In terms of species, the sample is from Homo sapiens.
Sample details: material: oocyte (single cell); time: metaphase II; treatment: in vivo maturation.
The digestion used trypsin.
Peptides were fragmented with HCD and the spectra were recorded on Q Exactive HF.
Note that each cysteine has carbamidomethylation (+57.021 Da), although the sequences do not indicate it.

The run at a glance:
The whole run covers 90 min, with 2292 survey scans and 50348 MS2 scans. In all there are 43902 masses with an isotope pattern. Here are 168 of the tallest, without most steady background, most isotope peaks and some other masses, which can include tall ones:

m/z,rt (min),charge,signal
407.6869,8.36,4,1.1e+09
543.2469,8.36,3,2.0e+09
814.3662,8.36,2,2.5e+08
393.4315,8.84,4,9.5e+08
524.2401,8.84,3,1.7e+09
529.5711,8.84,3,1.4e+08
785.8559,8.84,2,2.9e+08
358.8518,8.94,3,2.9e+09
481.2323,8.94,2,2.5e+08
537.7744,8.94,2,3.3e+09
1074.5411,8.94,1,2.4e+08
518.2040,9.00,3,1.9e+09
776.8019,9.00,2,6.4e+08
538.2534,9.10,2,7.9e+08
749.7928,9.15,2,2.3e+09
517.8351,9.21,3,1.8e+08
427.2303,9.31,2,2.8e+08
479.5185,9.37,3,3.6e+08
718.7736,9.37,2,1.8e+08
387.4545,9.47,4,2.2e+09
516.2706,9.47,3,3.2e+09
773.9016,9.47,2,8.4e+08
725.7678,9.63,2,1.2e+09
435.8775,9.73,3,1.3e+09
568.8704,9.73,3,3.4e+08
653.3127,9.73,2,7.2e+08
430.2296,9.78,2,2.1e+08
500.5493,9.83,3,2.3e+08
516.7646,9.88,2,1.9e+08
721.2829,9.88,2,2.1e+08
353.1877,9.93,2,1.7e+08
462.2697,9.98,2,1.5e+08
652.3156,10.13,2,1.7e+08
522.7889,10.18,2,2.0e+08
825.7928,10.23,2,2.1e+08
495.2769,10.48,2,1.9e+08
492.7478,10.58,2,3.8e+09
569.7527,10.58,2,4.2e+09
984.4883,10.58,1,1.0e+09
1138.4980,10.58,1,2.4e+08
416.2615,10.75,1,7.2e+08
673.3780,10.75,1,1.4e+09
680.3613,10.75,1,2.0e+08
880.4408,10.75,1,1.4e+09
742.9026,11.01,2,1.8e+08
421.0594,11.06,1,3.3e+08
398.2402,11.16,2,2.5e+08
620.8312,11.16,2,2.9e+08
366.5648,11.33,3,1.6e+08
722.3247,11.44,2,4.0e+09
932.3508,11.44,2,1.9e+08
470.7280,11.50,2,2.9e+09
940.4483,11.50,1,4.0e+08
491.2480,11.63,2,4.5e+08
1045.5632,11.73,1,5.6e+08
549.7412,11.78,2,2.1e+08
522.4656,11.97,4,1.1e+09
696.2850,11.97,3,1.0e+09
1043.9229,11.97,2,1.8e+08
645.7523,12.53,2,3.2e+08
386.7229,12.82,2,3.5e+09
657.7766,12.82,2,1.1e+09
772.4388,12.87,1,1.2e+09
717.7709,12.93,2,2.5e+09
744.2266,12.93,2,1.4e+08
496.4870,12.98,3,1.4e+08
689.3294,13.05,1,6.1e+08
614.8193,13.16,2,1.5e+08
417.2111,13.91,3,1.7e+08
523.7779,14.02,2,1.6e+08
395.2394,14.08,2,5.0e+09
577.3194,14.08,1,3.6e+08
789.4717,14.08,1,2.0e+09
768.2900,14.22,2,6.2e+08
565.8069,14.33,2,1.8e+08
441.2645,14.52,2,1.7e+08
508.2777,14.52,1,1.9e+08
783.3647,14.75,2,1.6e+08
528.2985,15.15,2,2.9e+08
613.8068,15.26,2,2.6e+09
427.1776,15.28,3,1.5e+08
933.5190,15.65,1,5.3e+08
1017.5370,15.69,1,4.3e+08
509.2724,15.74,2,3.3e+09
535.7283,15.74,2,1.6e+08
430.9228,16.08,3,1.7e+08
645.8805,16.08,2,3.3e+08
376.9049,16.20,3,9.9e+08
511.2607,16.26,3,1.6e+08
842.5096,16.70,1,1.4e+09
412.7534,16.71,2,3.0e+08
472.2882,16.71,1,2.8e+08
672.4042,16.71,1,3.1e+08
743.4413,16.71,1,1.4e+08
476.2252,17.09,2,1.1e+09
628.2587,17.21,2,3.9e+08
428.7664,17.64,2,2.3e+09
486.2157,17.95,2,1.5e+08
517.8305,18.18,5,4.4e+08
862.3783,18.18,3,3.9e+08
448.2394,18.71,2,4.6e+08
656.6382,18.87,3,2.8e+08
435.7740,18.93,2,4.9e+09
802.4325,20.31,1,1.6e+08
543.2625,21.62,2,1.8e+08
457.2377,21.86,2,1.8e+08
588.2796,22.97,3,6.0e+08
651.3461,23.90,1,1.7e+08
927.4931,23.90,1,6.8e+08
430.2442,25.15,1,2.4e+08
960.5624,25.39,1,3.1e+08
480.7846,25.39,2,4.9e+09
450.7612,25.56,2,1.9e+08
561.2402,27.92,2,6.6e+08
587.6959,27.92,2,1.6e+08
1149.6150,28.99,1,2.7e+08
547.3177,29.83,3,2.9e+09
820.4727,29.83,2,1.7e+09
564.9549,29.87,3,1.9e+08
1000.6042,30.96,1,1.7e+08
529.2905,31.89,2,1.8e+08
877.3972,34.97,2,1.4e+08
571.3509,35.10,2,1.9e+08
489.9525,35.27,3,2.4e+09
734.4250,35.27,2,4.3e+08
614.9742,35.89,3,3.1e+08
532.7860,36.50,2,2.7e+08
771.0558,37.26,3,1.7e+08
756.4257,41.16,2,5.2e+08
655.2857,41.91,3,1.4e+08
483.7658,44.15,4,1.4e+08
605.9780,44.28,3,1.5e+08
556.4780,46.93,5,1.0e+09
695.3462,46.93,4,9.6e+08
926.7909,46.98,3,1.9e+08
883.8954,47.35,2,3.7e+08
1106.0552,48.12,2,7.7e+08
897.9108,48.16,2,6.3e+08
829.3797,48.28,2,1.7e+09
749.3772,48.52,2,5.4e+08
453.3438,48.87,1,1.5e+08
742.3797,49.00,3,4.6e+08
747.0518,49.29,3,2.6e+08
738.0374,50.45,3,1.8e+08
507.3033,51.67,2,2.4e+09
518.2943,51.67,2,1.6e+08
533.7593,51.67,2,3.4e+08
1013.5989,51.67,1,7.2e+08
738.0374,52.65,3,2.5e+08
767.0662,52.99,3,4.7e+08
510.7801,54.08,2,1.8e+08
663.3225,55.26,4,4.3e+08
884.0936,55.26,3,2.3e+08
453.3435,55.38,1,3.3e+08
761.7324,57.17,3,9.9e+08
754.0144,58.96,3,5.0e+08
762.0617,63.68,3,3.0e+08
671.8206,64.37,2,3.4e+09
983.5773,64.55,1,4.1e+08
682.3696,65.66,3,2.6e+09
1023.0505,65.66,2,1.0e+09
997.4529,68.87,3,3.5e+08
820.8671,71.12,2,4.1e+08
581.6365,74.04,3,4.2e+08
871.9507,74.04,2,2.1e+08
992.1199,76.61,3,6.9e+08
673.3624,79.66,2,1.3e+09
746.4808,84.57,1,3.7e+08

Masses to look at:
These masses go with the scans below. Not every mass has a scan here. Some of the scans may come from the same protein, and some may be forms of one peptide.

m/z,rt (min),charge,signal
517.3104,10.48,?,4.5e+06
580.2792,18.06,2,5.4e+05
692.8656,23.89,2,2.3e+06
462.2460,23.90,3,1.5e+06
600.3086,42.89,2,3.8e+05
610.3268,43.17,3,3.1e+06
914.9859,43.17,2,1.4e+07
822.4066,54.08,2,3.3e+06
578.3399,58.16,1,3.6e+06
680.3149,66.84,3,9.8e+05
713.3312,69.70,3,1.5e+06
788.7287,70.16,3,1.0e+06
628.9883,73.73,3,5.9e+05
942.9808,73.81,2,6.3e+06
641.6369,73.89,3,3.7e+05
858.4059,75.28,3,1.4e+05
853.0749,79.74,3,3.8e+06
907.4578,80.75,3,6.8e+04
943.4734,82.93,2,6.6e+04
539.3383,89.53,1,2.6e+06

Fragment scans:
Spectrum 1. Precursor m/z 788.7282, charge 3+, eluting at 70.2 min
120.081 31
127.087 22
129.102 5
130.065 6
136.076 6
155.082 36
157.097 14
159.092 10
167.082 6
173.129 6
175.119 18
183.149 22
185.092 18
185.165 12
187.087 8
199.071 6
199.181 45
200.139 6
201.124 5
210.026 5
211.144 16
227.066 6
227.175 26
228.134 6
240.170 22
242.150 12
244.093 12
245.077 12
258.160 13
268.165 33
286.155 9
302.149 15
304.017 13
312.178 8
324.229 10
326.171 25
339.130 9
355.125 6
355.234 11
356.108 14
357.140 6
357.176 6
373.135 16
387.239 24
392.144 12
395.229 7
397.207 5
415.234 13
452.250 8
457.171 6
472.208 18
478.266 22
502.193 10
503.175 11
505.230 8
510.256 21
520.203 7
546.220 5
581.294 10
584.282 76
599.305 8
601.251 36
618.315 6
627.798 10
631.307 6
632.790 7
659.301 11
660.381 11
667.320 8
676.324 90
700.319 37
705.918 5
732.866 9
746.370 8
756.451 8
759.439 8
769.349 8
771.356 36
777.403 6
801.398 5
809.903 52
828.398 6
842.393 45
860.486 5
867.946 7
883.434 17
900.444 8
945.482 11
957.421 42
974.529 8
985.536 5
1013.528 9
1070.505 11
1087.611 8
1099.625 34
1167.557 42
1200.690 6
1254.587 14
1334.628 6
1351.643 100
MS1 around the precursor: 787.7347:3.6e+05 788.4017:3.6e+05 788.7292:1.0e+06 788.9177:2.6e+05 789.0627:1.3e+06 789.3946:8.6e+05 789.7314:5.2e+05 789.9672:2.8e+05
Likeliest peptide: LLQDEFPGIPSPLDAAVECHR
Assignment confidence: 99%
Next best: none close
Peak labels:
y_1: 175.119
y_2: 312.178
y_3: 472.208
y_4: 601.251
y_5: 700.319
y_6: 771.356
y_7: 842.393
y_8: 957.421
y_9: 1070.505
y_10: 1167.557
y_10++: 584.282
y_11: 1254.587
y_11++: 627.798
y_12: 1351.643
y_12++: 676.324
y_13++: 732.866
y_15++: 809.903
y_16++: 883.434
b_2: 227.175
b_3: 355.234
b_5: 599.305
b_6: 746.370
b_8: 900.444
b_9: 1013.528
y_12-H2O++: 667.320
y_15-NH3++: 801.398
b_4-H2O: 452.250
b_5-H2O: 581.294
a_2: 199.181
a_9: 985.536
int. PG-CO: 127.087
int. PG: 155.082
int. PS-CO: 157.097
int. PS-H2O: 167.082
int. IP-CO: 183.149
int. PS: 185.092
int. IP: 211.144
int. DE-H2O: 227.066
int. LQ: 242.150
int. QD: 244.093
int. DE: 245.077
int. PGI: 268.165
int. FPG: 302.149
int. PLD: 326.171
int. QDE-H2O: 355.125
int. LQD: 357.176
int. QDE: 373.135
int. DEF: 392.144
int. IPSP: 395.229
int. PLDA: 397.207
int. FPGI: 415.234
int. PSPLD: 510.256
int. QDEF: 520.203
immonium F: 120.081

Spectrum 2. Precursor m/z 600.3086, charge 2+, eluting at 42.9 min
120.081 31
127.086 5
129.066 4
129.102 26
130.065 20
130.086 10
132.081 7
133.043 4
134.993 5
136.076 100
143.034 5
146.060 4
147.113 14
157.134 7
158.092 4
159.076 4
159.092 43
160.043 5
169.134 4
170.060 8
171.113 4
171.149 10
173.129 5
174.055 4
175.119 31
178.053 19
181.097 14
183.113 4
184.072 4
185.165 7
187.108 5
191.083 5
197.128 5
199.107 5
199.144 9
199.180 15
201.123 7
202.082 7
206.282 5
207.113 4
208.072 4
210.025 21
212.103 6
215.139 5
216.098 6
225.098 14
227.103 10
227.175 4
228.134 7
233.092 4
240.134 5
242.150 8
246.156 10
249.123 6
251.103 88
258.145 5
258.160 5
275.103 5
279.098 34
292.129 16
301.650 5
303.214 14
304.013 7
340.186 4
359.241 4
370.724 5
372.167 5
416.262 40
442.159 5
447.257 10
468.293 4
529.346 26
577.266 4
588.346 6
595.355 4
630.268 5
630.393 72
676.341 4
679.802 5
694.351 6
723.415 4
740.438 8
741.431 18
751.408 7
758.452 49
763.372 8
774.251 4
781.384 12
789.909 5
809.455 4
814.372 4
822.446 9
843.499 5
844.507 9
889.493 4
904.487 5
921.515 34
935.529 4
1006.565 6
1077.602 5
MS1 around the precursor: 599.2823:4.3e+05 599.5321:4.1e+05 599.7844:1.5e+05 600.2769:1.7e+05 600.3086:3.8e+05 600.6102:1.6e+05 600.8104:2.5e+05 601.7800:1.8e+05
Likeliest peptide: DYYQTLGLAR
Assignment confidence: 99%
Next best: none close
Peak labels:
y_1: 175.119
y_2: 246.156
y_3: 359.241
y_4: 416.262
y_5: 529.346
y_6: 630.393
y_7: 758.452
y_8: 921.515
b_2: 279.098
b_3: 442.159
y_1-NH3: 158.092
y_7-H2O: 740.438
y_7-NH3: 741.431
y_7-H2O++: 370.724
y_8-NH3: 904.487
a_2: 251.103
int. LG: 171.113
int. TL-H2O: 197.128
int. TL: 215.139
int. GLA: 242.150
int. YQ: 292.129
immonium Y: 136.076

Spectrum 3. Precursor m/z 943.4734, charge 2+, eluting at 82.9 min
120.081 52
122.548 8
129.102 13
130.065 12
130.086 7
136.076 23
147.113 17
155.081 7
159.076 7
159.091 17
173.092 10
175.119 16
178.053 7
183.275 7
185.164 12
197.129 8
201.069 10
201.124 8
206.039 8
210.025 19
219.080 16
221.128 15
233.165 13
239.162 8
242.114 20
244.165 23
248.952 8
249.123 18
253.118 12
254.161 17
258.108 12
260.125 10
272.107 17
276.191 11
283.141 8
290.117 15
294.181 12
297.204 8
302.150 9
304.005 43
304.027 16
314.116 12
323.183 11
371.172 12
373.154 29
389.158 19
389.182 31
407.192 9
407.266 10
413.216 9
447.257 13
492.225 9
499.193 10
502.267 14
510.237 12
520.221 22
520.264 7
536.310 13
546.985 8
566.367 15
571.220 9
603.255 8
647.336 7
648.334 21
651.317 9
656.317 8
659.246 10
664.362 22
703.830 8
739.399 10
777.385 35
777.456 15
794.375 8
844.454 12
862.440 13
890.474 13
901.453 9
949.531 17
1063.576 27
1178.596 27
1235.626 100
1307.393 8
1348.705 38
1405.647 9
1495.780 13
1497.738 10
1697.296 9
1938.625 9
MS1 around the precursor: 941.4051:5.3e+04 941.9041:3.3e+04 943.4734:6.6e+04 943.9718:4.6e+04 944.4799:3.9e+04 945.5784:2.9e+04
Likeliest peptide: MSATFIGN[Deamidated]NTAIQELFK
Assignment confidence: 90%
Next best: MSATFIGNN[Deamidated]TAIQELFK (5%)
The fragments leave the site open.
Peak labels, assuming the first:
y_1: 147.113
y_2: 294.181
y_3: 407.266
y_4: 536.310
y_5: 664.362
y_6: 777.456
y_8: 949.531
y_9: 1063.576
y_10: 1178.596
y_11: 1235.626
y_12: 1348.705
y_13: 1495.780
b_2: 219.080
b_3: 290.117
b_6: 651.317
y_1-H2O: 129.102
y_1-NH3: 130.086
y_5-NH3: 647.336
b_2-H2O: 201.069
b_3-H2O: 272.107
b_4-H2O: 373.154
b_5-H2O: 520.221
int. SAT-H2O: 242.114
int. SAT: 260.125
int. SATF: 407.192
immonium F: 120.081

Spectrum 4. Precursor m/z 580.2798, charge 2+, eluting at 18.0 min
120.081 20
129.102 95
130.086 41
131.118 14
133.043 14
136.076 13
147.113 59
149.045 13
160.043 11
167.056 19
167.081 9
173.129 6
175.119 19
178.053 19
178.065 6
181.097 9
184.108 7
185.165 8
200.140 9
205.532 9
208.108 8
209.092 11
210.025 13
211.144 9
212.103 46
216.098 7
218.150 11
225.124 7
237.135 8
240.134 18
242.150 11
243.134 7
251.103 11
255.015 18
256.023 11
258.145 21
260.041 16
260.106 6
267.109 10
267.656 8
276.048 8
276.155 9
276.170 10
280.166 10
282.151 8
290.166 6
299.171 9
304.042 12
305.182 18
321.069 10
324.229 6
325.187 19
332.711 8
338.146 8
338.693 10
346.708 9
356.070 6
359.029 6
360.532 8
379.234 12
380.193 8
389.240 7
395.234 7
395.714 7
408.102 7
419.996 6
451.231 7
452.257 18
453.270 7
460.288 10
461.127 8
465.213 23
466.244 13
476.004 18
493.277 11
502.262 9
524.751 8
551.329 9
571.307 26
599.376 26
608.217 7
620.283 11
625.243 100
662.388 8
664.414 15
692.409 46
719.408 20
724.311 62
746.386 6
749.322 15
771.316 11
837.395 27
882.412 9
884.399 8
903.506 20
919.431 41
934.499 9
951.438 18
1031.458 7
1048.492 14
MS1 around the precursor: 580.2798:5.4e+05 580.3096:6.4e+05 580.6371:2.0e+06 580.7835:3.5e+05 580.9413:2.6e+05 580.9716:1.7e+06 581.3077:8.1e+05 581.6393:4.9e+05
Likeliest peptide: unidentified
Some peaks fit a peptide that may have been co-isolated: KAHEILPNLVCCSAK/3 at m/z 580.64, with y_1 147.113, b_2 200.140, y_2 218.150, y_3 305.182, y_4 465.213, b_4 466.244, y_5 625.243, b_6 692.409, y_6 724.311, y_7 837.395, b_8 903.506, y_8 951.438, y_9 1048.492

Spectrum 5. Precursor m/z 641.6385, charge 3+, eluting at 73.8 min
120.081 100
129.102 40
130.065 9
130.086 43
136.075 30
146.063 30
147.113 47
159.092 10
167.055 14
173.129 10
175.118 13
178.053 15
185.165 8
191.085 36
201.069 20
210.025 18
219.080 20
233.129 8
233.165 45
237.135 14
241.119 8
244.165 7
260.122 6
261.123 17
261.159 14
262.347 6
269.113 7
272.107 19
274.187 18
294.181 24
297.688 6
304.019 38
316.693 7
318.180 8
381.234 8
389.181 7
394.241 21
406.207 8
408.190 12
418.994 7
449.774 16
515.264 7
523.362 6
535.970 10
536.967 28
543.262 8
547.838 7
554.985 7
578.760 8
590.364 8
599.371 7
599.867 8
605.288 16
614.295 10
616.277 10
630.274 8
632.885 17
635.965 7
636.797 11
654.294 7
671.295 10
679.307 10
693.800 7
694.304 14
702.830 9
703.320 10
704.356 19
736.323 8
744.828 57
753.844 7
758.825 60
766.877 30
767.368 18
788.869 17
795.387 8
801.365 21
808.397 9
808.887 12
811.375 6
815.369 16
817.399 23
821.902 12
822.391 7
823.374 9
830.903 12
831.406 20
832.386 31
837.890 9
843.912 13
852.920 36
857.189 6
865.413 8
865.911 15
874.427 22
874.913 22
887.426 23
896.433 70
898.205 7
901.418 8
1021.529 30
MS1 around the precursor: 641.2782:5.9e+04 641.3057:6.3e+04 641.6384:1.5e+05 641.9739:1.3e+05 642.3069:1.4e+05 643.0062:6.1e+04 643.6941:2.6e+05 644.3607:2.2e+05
Against scan 3, the neutral mass is about 36.96 Da heavier. Recurring here: scan 3's b_2, y_1 and y_2.
Likeliest peptide: MSATFIGNNTAIQELFK with a calcium ion in place of two protons (+37.947 Da); the site is not settled
Assignment confidence: 90%
Next best: none close
Peak labels:
y_1: 147.113
y_2: 294.181
y_11++: 636.797
y_13++: 766.877
y_14++: 817.399
y_15++: 852.920
y_16++: 896.433
b_2: 219.080
y_1-H2O: 129.102
y_1-NH3: 130.086
y_14-H2O++: 808.397
y_14-NH3++: 808.887
y_15-H2O++: 843.912
y_16-H2O++: 887.426
b_2-H2O: 201.069
b_3-H2O: 272.107
a_2: 191.085
p-NH3+++: 635.965
int. SAT: 260.122
int. FIG: 318.180
immonium F: 120.081

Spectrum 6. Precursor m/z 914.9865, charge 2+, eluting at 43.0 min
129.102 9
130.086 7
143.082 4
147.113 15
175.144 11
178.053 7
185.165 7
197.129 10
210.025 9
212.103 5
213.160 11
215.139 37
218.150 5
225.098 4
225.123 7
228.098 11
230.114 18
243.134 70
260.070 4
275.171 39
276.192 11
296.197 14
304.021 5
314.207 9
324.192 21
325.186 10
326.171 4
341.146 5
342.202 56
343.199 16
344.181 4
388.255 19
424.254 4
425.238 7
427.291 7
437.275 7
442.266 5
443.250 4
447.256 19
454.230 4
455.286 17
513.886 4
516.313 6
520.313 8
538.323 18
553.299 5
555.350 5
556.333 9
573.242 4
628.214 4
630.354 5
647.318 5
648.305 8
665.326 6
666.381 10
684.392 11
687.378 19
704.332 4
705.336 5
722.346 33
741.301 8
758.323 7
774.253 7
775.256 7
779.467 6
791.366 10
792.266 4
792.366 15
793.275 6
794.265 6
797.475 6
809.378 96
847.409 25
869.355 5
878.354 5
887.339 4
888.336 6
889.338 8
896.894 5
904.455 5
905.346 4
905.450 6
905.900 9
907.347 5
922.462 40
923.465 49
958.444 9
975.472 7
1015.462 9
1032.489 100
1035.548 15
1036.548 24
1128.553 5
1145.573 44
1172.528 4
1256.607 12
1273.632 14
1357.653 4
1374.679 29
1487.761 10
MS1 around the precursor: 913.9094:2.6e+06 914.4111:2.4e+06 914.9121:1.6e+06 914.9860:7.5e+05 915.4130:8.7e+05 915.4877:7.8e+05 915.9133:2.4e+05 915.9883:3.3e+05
Likeliest peptide: EIVLTQIGQCGNQIGAK
Assignment confidence: 99%
Next best: none close
Peak labels:
y_1: 147.113
y_2: 218.150
y_3: 275.171
y_4: 388.255
y_5: 516.313
y_6: 630.354
y_7: 687.378
y_8: 847.409
y_9: 975.472
y_10: 1032.489
y_11: 1145.573
y_12: 1273.632
y_13: 1374.679
y_14: 1487.761
b_2: 243.134
b_3: 342.202
b_4: 455.286
b_5: 556.333
b_6: 684.392
b_7: 797.475
y_1-H2O: 129.102
y_1-NH3: 130.086
y_9-NH3: 958.444
y_10-NH3: 1015.462
y_11-NH3: 1128.553
y_12-NH3: 1256.607
y_13-NH3: 1357.653
b_2-H2O: 225.123
b_3-H2O: 324.192
b_4-H2O: 437.275
b_5-H2O: 538.323
b_6-H2O: 666.381
b_7-H2O: 779.467
a_2: 215.139
a_3: 314.207
a_4: 427.291
int. IV-CO: 185.165
int. TQ-H2O: 212.103
int. IV: 213.160
int. TQ: 230.114
int. LTQ-H2O: 325.186
int. LTQ: 343.199
int. VLTQ: 442.266

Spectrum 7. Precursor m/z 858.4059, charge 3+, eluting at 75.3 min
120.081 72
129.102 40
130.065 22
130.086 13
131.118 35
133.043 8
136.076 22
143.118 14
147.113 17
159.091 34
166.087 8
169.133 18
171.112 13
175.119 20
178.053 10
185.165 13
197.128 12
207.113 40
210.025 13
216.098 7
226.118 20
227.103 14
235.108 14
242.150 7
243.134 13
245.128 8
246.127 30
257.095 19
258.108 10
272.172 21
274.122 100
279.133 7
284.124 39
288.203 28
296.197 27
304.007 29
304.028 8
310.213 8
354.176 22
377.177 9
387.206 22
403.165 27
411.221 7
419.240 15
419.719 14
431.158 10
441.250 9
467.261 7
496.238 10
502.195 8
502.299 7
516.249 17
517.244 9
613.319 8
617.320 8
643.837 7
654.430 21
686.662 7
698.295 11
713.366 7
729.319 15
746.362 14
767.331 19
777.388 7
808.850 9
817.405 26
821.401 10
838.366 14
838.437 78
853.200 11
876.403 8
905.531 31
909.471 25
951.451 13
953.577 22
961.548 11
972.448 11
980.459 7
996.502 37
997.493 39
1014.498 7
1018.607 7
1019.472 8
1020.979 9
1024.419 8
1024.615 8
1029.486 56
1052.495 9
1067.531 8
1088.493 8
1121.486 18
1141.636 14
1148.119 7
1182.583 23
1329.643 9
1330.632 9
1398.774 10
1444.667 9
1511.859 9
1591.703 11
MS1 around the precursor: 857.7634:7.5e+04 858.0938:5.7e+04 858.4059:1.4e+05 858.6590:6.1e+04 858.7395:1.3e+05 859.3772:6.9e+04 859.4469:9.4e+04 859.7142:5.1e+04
Likeliest peptide: LCLEPQQLM[Oxidation]DFWSAPQGHFPR
Assignment confidence: 99%
Next best: none close
Peak labels:
y_1: 175.119
y_2: 272.172
y_3: 419.240
y_5: 613.319
y_7: 838.437
y_7++: 419.719
y_8: 909.471
y_9: 996.502
y_10: 1182.583
y_11: 1329.643
y_12: 1444.667
y_13: 1591.703
y_17++: 1029.486
b_2: 274.122
b_3: 387.206
b_4: 516.249
y_7-NH3: 821.401
y_16-NH3++: 972.448
y_17-CH4SO++: 997.493
y_17-NH3++: 1020.979
a_2: 246.127
int. PQQ: 354.176
int. CLE: 403.165
int. PQQL: 467.261
int. QQLM[Oxidation]: 517.244
int. PQQLM[Oxidation]D: 729.319
immonium F: 120.081
immonium C(cam): 133.043
immonium W: 159.091

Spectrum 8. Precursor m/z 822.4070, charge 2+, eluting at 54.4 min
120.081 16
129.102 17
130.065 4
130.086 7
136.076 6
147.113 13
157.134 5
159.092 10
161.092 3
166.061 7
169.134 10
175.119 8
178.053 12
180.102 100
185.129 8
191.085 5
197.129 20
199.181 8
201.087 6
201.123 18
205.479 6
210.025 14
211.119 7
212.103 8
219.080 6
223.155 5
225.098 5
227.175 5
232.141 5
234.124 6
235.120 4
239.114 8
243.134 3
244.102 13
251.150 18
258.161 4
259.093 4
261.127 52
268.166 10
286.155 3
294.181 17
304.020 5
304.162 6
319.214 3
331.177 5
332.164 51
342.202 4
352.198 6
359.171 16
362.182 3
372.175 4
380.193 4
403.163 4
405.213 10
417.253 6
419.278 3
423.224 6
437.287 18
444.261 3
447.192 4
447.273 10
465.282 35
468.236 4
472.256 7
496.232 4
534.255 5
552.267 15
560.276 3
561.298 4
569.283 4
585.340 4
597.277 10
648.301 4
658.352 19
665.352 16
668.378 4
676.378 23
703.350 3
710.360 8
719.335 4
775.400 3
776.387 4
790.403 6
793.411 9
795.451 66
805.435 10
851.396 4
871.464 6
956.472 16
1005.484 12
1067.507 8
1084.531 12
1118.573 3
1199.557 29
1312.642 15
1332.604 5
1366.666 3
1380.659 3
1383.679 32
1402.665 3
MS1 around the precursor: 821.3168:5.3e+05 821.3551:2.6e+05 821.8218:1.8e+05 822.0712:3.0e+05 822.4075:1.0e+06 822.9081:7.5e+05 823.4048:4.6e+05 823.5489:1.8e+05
Likeliest peptide: LM[Oxidation]ALDQYQLEEFK
Assignment confidence: 99%
Next best: none close
Peak labels:
y_1: 147.113
y_2: 294.181
y_3: 423.224
y_4: 552.267
y_5: 665.352
y_6: 793.411
y_7: 956.472
y_8: 1084.531
y_9: 1199.557
y_10: 1312.642
y_11: 1383.679
b_2: 261.127
b_3: 332.164
b_5: 560.276
b_7: 851.396
y_1-H2O: 129.102
y_1-NH3: 130.086
y_3-H2O: 405.213
y_4-H2O: 534.255
y_6-H2O: 775.400
y_6-NH3: 776.387
y_8-NH3: 1067.507
b_2-CH4SO: 197.129
b_3-CH4SO: 268.166
b_11-H2O: 1332.604
p-CH4SO++: 790.403
int. LEE: 372.175
int. M[Oxidation]ALD: 447.192
immonium F: 120.081
immonium Y: 136.076

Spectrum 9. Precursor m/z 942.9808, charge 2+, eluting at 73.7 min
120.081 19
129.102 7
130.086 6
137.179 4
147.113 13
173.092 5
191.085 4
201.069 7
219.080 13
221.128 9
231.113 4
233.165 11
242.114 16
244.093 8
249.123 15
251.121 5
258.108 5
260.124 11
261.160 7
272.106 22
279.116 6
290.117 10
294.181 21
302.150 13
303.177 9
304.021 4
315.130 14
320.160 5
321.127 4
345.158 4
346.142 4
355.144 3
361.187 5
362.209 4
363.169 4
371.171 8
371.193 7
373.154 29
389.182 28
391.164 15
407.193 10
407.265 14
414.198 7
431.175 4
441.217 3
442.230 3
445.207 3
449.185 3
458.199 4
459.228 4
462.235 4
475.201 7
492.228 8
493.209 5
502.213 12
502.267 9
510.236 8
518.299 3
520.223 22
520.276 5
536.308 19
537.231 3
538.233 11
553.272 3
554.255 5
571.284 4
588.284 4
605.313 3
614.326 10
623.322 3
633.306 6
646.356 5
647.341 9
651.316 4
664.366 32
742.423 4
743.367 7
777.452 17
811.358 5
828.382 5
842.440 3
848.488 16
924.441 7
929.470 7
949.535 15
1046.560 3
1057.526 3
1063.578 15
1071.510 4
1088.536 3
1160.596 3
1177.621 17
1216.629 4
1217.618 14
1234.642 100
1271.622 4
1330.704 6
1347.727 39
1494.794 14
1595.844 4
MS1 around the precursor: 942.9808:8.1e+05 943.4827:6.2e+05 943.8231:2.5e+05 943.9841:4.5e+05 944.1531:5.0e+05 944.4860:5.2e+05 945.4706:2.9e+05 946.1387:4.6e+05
Relative to scan 3, the neutral mass is about 0.99 Da lighter. Shared peaks include scan 3's y_1, y_2, y_3, y_4, y_5, y_6, y_8 and y_9. Shifted by that mass: that scan's y_10 to 1177.621, y_11 to 1234.642, y_12 to 1347.727, y_13 to 1494.794.
Likeliest peptide: MSATFIGNNTAIQELFK
Assignment confidence: 99%
Next best: none close
Peak labels:
y_1: 147.113
y_2: 294.181
y_3: 407.265
y_4: 536.308
y_5: 664.366
y_6: 777.452
y_7: 848.488
y_8: 949.535
y_9: 1063.578
y_10: 1177.621
y_11: 1234.642
y_12: 1347.727
y_13: 1494.794
y_14: 1595.844
b_2: 219.080
b_3: 290.117
b_4: 391.164
b_5: 538.233
b_6: 651.316
y_1-H2O: 129.102
y_1-NH3: 130.086
y_4-H2O: 518.299
y_5-H2O: 646.356
y_5-NH3: 647.341
y_9-NH3: 1046.560
y_10-NH3: 1160.596
y_11-H2O: 1216.629
y_11-NH3: 1217.618
y_12-NH3: 1330.704
b_2-H2O: 201.069
b_3-H2O: 272.106
b_4-H2O: 373.154
b_5-H2O: 520.223
b_6-H2O: 633.306
a_2: 191.085
a_4: 363.169
a_5: 510.236
a_6: 623.322
int. AT: 173.092
int. TF-CO: 221.128
int. TF-H2O: 231.113
int. FI-CO: 233.165
int. SAT-H2O: 242.114
int. TF: 249.123
int. QE: 258.108
int. SAT: 260.124
int. FI: 261.160
int. ATF-H2O: 302.150
int. ATF: 320.160
int. TFI: 362.209
int. IQE: 371.193
int. SATF: 407.193
int. AIQE: 442.230
immonium F: 120.081

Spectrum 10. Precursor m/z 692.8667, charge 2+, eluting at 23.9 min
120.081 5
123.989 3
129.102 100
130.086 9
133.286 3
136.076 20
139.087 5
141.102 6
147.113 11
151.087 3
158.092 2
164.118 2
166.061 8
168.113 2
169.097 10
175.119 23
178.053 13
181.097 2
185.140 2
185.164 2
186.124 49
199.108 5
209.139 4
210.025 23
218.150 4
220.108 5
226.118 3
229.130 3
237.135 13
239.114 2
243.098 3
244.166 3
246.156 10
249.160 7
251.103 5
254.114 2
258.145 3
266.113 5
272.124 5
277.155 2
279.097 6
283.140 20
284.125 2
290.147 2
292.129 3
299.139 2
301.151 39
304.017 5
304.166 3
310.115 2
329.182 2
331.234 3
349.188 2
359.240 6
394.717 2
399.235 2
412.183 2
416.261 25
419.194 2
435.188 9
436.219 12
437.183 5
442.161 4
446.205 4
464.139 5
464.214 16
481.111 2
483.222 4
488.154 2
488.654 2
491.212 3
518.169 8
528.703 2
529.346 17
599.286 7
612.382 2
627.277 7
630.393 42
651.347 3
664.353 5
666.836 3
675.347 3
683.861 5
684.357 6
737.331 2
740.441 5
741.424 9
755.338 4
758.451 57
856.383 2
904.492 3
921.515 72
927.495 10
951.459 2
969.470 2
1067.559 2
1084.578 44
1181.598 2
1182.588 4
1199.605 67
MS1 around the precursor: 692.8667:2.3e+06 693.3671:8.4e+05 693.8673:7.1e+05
Relative to scan 2, the neutral mass is about 185.12 Da heavier. Shared peaks include that scan's y_1, y_2, y_3, y_4, y_5, y_6, y_7 and y_8. Shifted by that mass: that scan's b_2 to 464.214 (b_4 here), b_3 to 627.277 (b_5 here).
Likeliest peptide: GKDYYQTLGLAR
Assignment confidence: 99%
Next best: none close
Peak labels:
y_1: 175.119
y_2: 246.156
y_3: 359.240
y_4: 416.261
y_5: 529.346
y_6: 630.393
y_7: 758.451
y_8: 921.515
y_9: 1084.578
y_10: 1199.605
y_11++: 664.353
b_2: 186.124
b_3: 301.151
b_4: 464.214
b_5: 627.277
b_6: 755.338
b_7: 856.383
b_8: 969.470
y_1-NH3: 158.092
y_2-NH3: 229.130
y_4-NH3: 399.235
y_6-H2O: 612.382
y_7-H2O: 740.441
y_7-NH3: 741.424
y_8-NH3: 904.492
y_9-NH3: 1067.559
y_10-H2O: 1181.598
y_10-NH3: 1182.588
b_2-H2O: 168.113
b_2-NH3: 169.097
b_3-H2O: 283.140
b_3-NH3: 284.125
b_4-H2O: 446.205
b_6-H2O: 737.331
b_8-H2O: 951.459
a_4: 436.219
a_5: 599.286
p-H2O++: 683.861
p-NH3++: 684.357
int. DY-CO: 251.103
int. DY: 279.097
int. YQ: 292.129
int. DYY: 442.161
immonium Y: 136.076

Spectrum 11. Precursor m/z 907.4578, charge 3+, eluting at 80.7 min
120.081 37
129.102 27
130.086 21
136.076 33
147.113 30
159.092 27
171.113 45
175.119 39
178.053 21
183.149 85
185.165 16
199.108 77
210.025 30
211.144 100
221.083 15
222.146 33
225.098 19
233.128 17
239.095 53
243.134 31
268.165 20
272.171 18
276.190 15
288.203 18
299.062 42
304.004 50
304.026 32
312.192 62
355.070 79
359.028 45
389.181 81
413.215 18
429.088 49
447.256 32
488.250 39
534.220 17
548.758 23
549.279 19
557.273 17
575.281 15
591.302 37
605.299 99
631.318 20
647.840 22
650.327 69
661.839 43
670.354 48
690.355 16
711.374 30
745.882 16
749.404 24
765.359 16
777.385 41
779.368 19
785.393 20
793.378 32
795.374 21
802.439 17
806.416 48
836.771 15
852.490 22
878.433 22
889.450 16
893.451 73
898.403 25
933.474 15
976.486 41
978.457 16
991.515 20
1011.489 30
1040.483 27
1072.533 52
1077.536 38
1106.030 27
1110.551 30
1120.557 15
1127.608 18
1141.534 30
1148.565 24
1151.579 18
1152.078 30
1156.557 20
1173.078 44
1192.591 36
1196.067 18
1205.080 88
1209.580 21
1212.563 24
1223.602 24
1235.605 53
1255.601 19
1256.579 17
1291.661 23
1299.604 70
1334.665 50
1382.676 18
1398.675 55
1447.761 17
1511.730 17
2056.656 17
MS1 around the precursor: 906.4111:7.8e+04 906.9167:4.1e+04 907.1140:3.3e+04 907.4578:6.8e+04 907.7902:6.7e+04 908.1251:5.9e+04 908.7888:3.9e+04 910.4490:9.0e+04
Likeliest peptide: LPTPTYGDLNHLVSATM[Oxidation]SGVTTCLR
Assignment confidence: 90%
Next best: none close
Peak labels:
y_1: 175.119
y_2: 288.203
y_4: 549.279
y_5: 650.327
y_6: 749.404
y_7: 806.416
y_8: 893.451
y_9: 1040.483
y_10: 1141.534
y_11: 1212.563
y_12: 1299.604
y_13: 1398.675
y_20++: 1106.030
y_21++: 1156.557
y_22++: 1205.080
y_23++: 1255.601
b_2: 211.144
b_3: 312.192
b_10: 1072.533
b_11: 1209.580
b_11++: 605.299
b_12++: 661.839
b_13++: 711.374
y_9-CH4SO: 976.486
y_11-CH4SO: 1148.565
y_12-CH4SO: 1235.605
y_13-CH4SO: 1334.665
y_14-CH4SO: 1447.761
y_22-CH4SO++: 1173.078
y_22-H2O++: 1196.067
y_23-CH4SO++: 1223.602
b_14-H2O++: 745.882
b_21-H2O++: 1077.536
a_2: 183.149
int. PTYGD: 534.220
immonium Y: 136.076

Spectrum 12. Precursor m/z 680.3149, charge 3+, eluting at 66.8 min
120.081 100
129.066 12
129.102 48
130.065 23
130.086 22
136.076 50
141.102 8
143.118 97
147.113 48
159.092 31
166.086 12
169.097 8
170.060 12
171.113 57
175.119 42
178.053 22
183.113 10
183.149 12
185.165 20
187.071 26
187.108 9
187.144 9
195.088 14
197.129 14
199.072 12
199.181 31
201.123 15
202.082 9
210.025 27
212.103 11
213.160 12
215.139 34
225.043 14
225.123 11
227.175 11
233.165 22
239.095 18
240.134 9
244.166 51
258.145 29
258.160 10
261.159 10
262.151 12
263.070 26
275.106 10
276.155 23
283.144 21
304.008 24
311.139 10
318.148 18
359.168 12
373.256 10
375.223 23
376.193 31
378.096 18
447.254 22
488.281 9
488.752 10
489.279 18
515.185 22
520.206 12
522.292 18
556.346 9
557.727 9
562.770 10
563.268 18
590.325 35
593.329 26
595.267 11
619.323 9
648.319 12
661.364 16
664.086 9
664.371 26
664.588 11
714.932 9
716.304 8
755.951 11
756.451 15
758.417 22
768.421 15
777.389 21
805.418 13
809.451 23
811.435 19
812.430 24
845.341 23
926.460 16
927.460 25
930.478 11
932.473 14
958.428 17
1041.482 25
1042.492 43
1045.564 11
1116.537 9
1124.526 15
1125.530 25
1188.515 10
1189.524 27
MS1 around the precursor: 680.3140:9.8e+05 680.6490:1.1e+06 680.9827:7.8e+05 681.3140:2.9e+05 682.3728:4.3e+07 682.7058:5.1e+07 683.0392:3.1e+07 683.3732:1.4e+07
Likeliest peptide: GHYTEGAELM[Oxidation]ESVMDVVR
Assignment confidence: 90%
Next best: none close
Peak labels:
y_1: 175.119
y_3: 373.256
y_4: 488.281
y_5: 619.323
y_7: 805.418
b_2: 195.088
b_7: 716.304
b_8: 845.341
b_9: 958.428
immonium Y: 136.076
Probable co-eluting peptide: AVM[Oxidation]DDFAAFVEK/2 at m/z 679.82, with y_1 147.113, b_2 171.113, y_2 276.155, b_3 318.148, y_3 375.223, y_4 522.292, y_5 593.329, y_6 664.371, y_7 811.435, y_8 926.460, y_9 1041.482

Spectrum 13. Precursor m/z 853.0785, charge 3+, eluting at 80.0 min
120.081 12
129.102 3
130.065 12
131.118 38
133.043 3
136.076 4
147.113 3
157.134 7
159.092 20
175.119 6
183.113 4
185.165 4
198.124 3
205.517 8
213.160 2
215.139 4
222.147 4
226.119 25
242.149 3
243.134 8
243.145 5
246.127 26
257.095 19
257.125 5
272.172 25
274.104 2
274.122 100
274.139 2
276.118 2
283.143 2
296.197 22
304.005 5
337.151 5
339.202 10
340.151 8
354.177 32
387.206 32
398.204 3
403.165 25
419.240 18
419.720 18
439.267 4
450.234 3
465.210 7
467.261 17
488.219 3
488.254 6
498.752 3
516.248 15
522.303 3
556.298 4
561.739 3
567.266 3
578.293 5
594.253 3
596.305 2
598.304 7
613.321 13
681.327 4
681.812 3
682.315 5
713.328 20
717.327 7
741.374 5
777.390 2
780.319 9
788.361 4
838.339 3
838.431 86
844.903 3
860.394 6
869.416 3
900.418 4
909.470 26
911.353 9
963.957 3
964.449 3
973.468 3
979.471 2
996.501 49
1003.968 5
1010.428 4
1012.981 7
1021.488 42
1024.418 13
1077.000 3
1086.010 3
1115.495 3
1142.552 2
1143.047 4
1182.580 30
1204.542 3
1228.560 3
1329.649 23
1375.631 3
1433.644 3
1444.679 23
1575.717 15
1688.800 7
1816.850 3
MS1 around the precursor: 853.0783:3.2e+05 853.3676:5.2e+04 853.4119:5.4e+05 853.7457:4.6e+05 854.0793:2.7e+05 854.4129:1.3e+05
Against scan 7, the neutral mass is about 15.98 Da lighter. Shared peaks include that scan's y_5, y_7, y_7++, y_8, y_9, y_10, y_11 and y_12. Shifted by that mass, divided by the ion's charge: scan 7's y_13 to 1575.717, y_17++ to 1021.488.
Likeliest peptide: LCLEPQQLMDFWSAPQGHFPR
Assignment confidence: 99%
Next best: none close
Peak labels:
y_1: 175.119
y_2: 272.172
y_3: 419.240
y_4: 556.298
y_5: 613.321
y_7: 838.431
y_7++: 419.720
y_8: 909.470
y_9: 996.501
y_9++: 498.752
y_10: 1182.580
y_11: 1329.649
y_12: 1444.679
y_13: 1575.717
y_13++: 788.361
y_14: 1688.800
y_14++: 844.903
y_17++: 1021.488
y_18++: 1086.010
y_19++: 1142.552
b_2: 274.122
b_3: 387.206
b_4: 516.248
b_7: 869.416
b_10: 1228.560
b_11: 1375.631
b_15: 1816.850
y_9-NH3: 979.471
y_15-NH3++: 900.418
y_16-H2O++: 963.957
y_16-NH3++: 964.449
y_17-NH3++: 1012.981
y_18-H2O++: 1077.000
a_2: 246.127
a_4: 488.254
int. PQ-CO: 198.124
int. LE-CO: 215.139
int. PQ: 226.119
int. QL: 242.149
int. LE: 243.134
int. QQ: 257.125
int. PQQ: 354.177
int. CLE: 403.165
int. PQQL: 467.261
int. QLMD: 488.219
int. PQGHF: 567.266
int. PQQLM: 598.304
int. PQQLMD: 713.328
immonium F: 120.081
immonium C(cam): 133.043
immonium W: 159.092
y_19++ iso1: 1143.047

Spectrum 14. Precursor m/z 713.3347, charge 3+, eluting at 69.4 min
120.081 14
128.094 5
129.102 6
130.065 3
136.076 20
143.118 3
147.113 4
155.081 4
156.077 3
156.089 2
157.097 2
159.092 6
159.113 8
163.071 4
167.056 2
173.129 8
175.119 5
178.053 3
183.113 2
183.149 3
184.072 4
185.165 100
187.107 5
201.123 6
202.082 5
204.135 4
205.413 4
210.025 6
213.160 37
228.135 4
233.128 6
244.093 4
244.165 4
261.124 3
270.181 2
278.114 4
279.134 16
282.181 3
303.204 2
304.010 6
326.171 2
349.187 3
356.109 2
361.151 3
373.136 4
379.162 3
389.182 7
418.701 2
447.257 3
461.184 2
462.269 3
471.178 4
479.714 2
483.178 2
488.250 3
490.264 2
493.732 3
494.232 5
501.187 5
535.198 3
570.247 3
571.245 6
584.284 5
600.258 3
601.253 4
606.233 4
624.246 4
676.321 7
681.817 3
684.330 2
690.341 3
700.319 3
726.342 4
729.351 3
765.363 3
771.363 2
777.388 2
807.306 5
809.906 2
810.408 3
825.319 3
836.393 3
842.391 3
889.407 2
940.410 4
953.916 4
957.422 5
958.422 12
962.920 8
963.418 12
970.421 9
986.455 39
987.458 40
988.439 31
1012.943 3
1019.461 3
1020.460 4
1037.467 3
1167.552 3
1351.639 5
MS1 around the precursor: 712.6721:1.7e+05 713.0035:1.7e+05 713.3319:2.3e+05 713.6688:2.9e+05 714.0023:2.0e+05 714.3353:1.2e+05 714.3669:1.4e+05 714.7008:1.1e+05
Compared with scan 1, this peptide measures about 226.18 Da lighter. Shared peaks include scan 1's y_6, y_7, y_8, y_10, y_10++, y_12, y_12++ and y_15++.
Likeliest peptide: QDEFPGIPSPLDAAVECHR
Assignment confidence: 90%
Next best: none close
Peak labels:
y_1: 175.119
y_4: 601.253
y_5: 700.319
y_6: 771.363
y_7: 842.391
y_8: 957.422
y_10: 1167.552
y_10++: 584.284
y_12: 1351.639
y_12++: 676.321
y_15++: 809.906
b_2: 244.093
b_3: 373.136
b_3-NH3: 356.109
immonium F: 120.081
y_15++ iso1: 810.408

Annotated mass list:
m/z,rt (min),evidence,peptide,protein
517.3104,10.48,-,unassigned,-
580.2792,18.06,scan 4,unassigned,-
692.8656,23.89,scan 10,GKDYYQTLGLAR,DNAJB1
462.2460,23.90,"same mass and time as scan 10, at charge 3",GKDYYQTLGLAR,DNAJB1
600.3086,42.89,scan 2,DYYQTLGLAR,DNAJB1
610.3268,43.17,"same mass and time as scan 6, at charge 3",EIVLTQIGQCGNQIGAK,TUBB8
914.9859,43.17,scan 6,EIVLTQIGQCGNQIGAK,TUBB8
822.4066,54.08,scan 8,LM[Oxidation]ALDQYQLEEFK,NLRP13
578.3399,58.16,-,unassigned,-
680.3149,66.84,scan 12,GHYTEGAELM[Oxidation]ESVMDVVR,TUBB8
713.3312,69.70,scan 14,QDEFPGIPSPLDAAVECHR,HPX
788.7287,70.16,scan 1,LLQDEFPGIPSPLDAAVECHR,HPX
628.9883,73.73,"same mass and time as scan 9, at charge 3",MSATFIGNNTAIQELFK,TUBB8
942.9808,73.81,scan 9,MSATFIGNNTAIQELFK,TUBB8
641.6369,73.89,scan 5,"MSATFIGNNTAIQELFK, carrying a calcium ion in place of two protons (+37.947 Da) at an undetermined site",TUBB8
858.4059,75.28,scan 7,LCLEPQQLM[Oxidation]DFWSAPQGHFPR,NLRP13
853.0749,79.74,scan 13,LCLEPQQLMDFWSAPQGHFPR,NLRP13
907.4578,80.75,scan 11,LPTPTYGDLNHLVSATM[Oxidation]SGVTTCLR,TUBB8 (or a close relative)
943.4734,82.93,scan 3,MSATFIGN[Deamidated]NTAIQELFK (site uncertain),TUBB8
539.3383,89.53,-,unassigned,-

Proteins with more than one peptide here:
- Scans 1 and 14: 2 peptides of Hemopexin (HPX, P02790). These scans cover residues 131-151 of its 462 residues.
- Scans 2 and 10: 2 peptides of DnaJ homolog subfamily B member 1 (DNAJB1, P25685). These scans cover residues 2-13 of its 340 residues.
- Scans 3, 5, 6, 9, 11 and 12: 4 peptides of Tubulin beta-8 chain (TUBB8, Q3ZCM7). These scans cover residues 3-19, 104-121, 217-241 and 363-379 of its 444 residues. 1 of the peptides could also come from a close relative.
- Scans 7, 8 and 13: 2 peptides of NACHT, LRR and PYD domains-containing protein 13 (NLRP13, Q86W25). These scans cover residues 21-54 of its 1043 residues.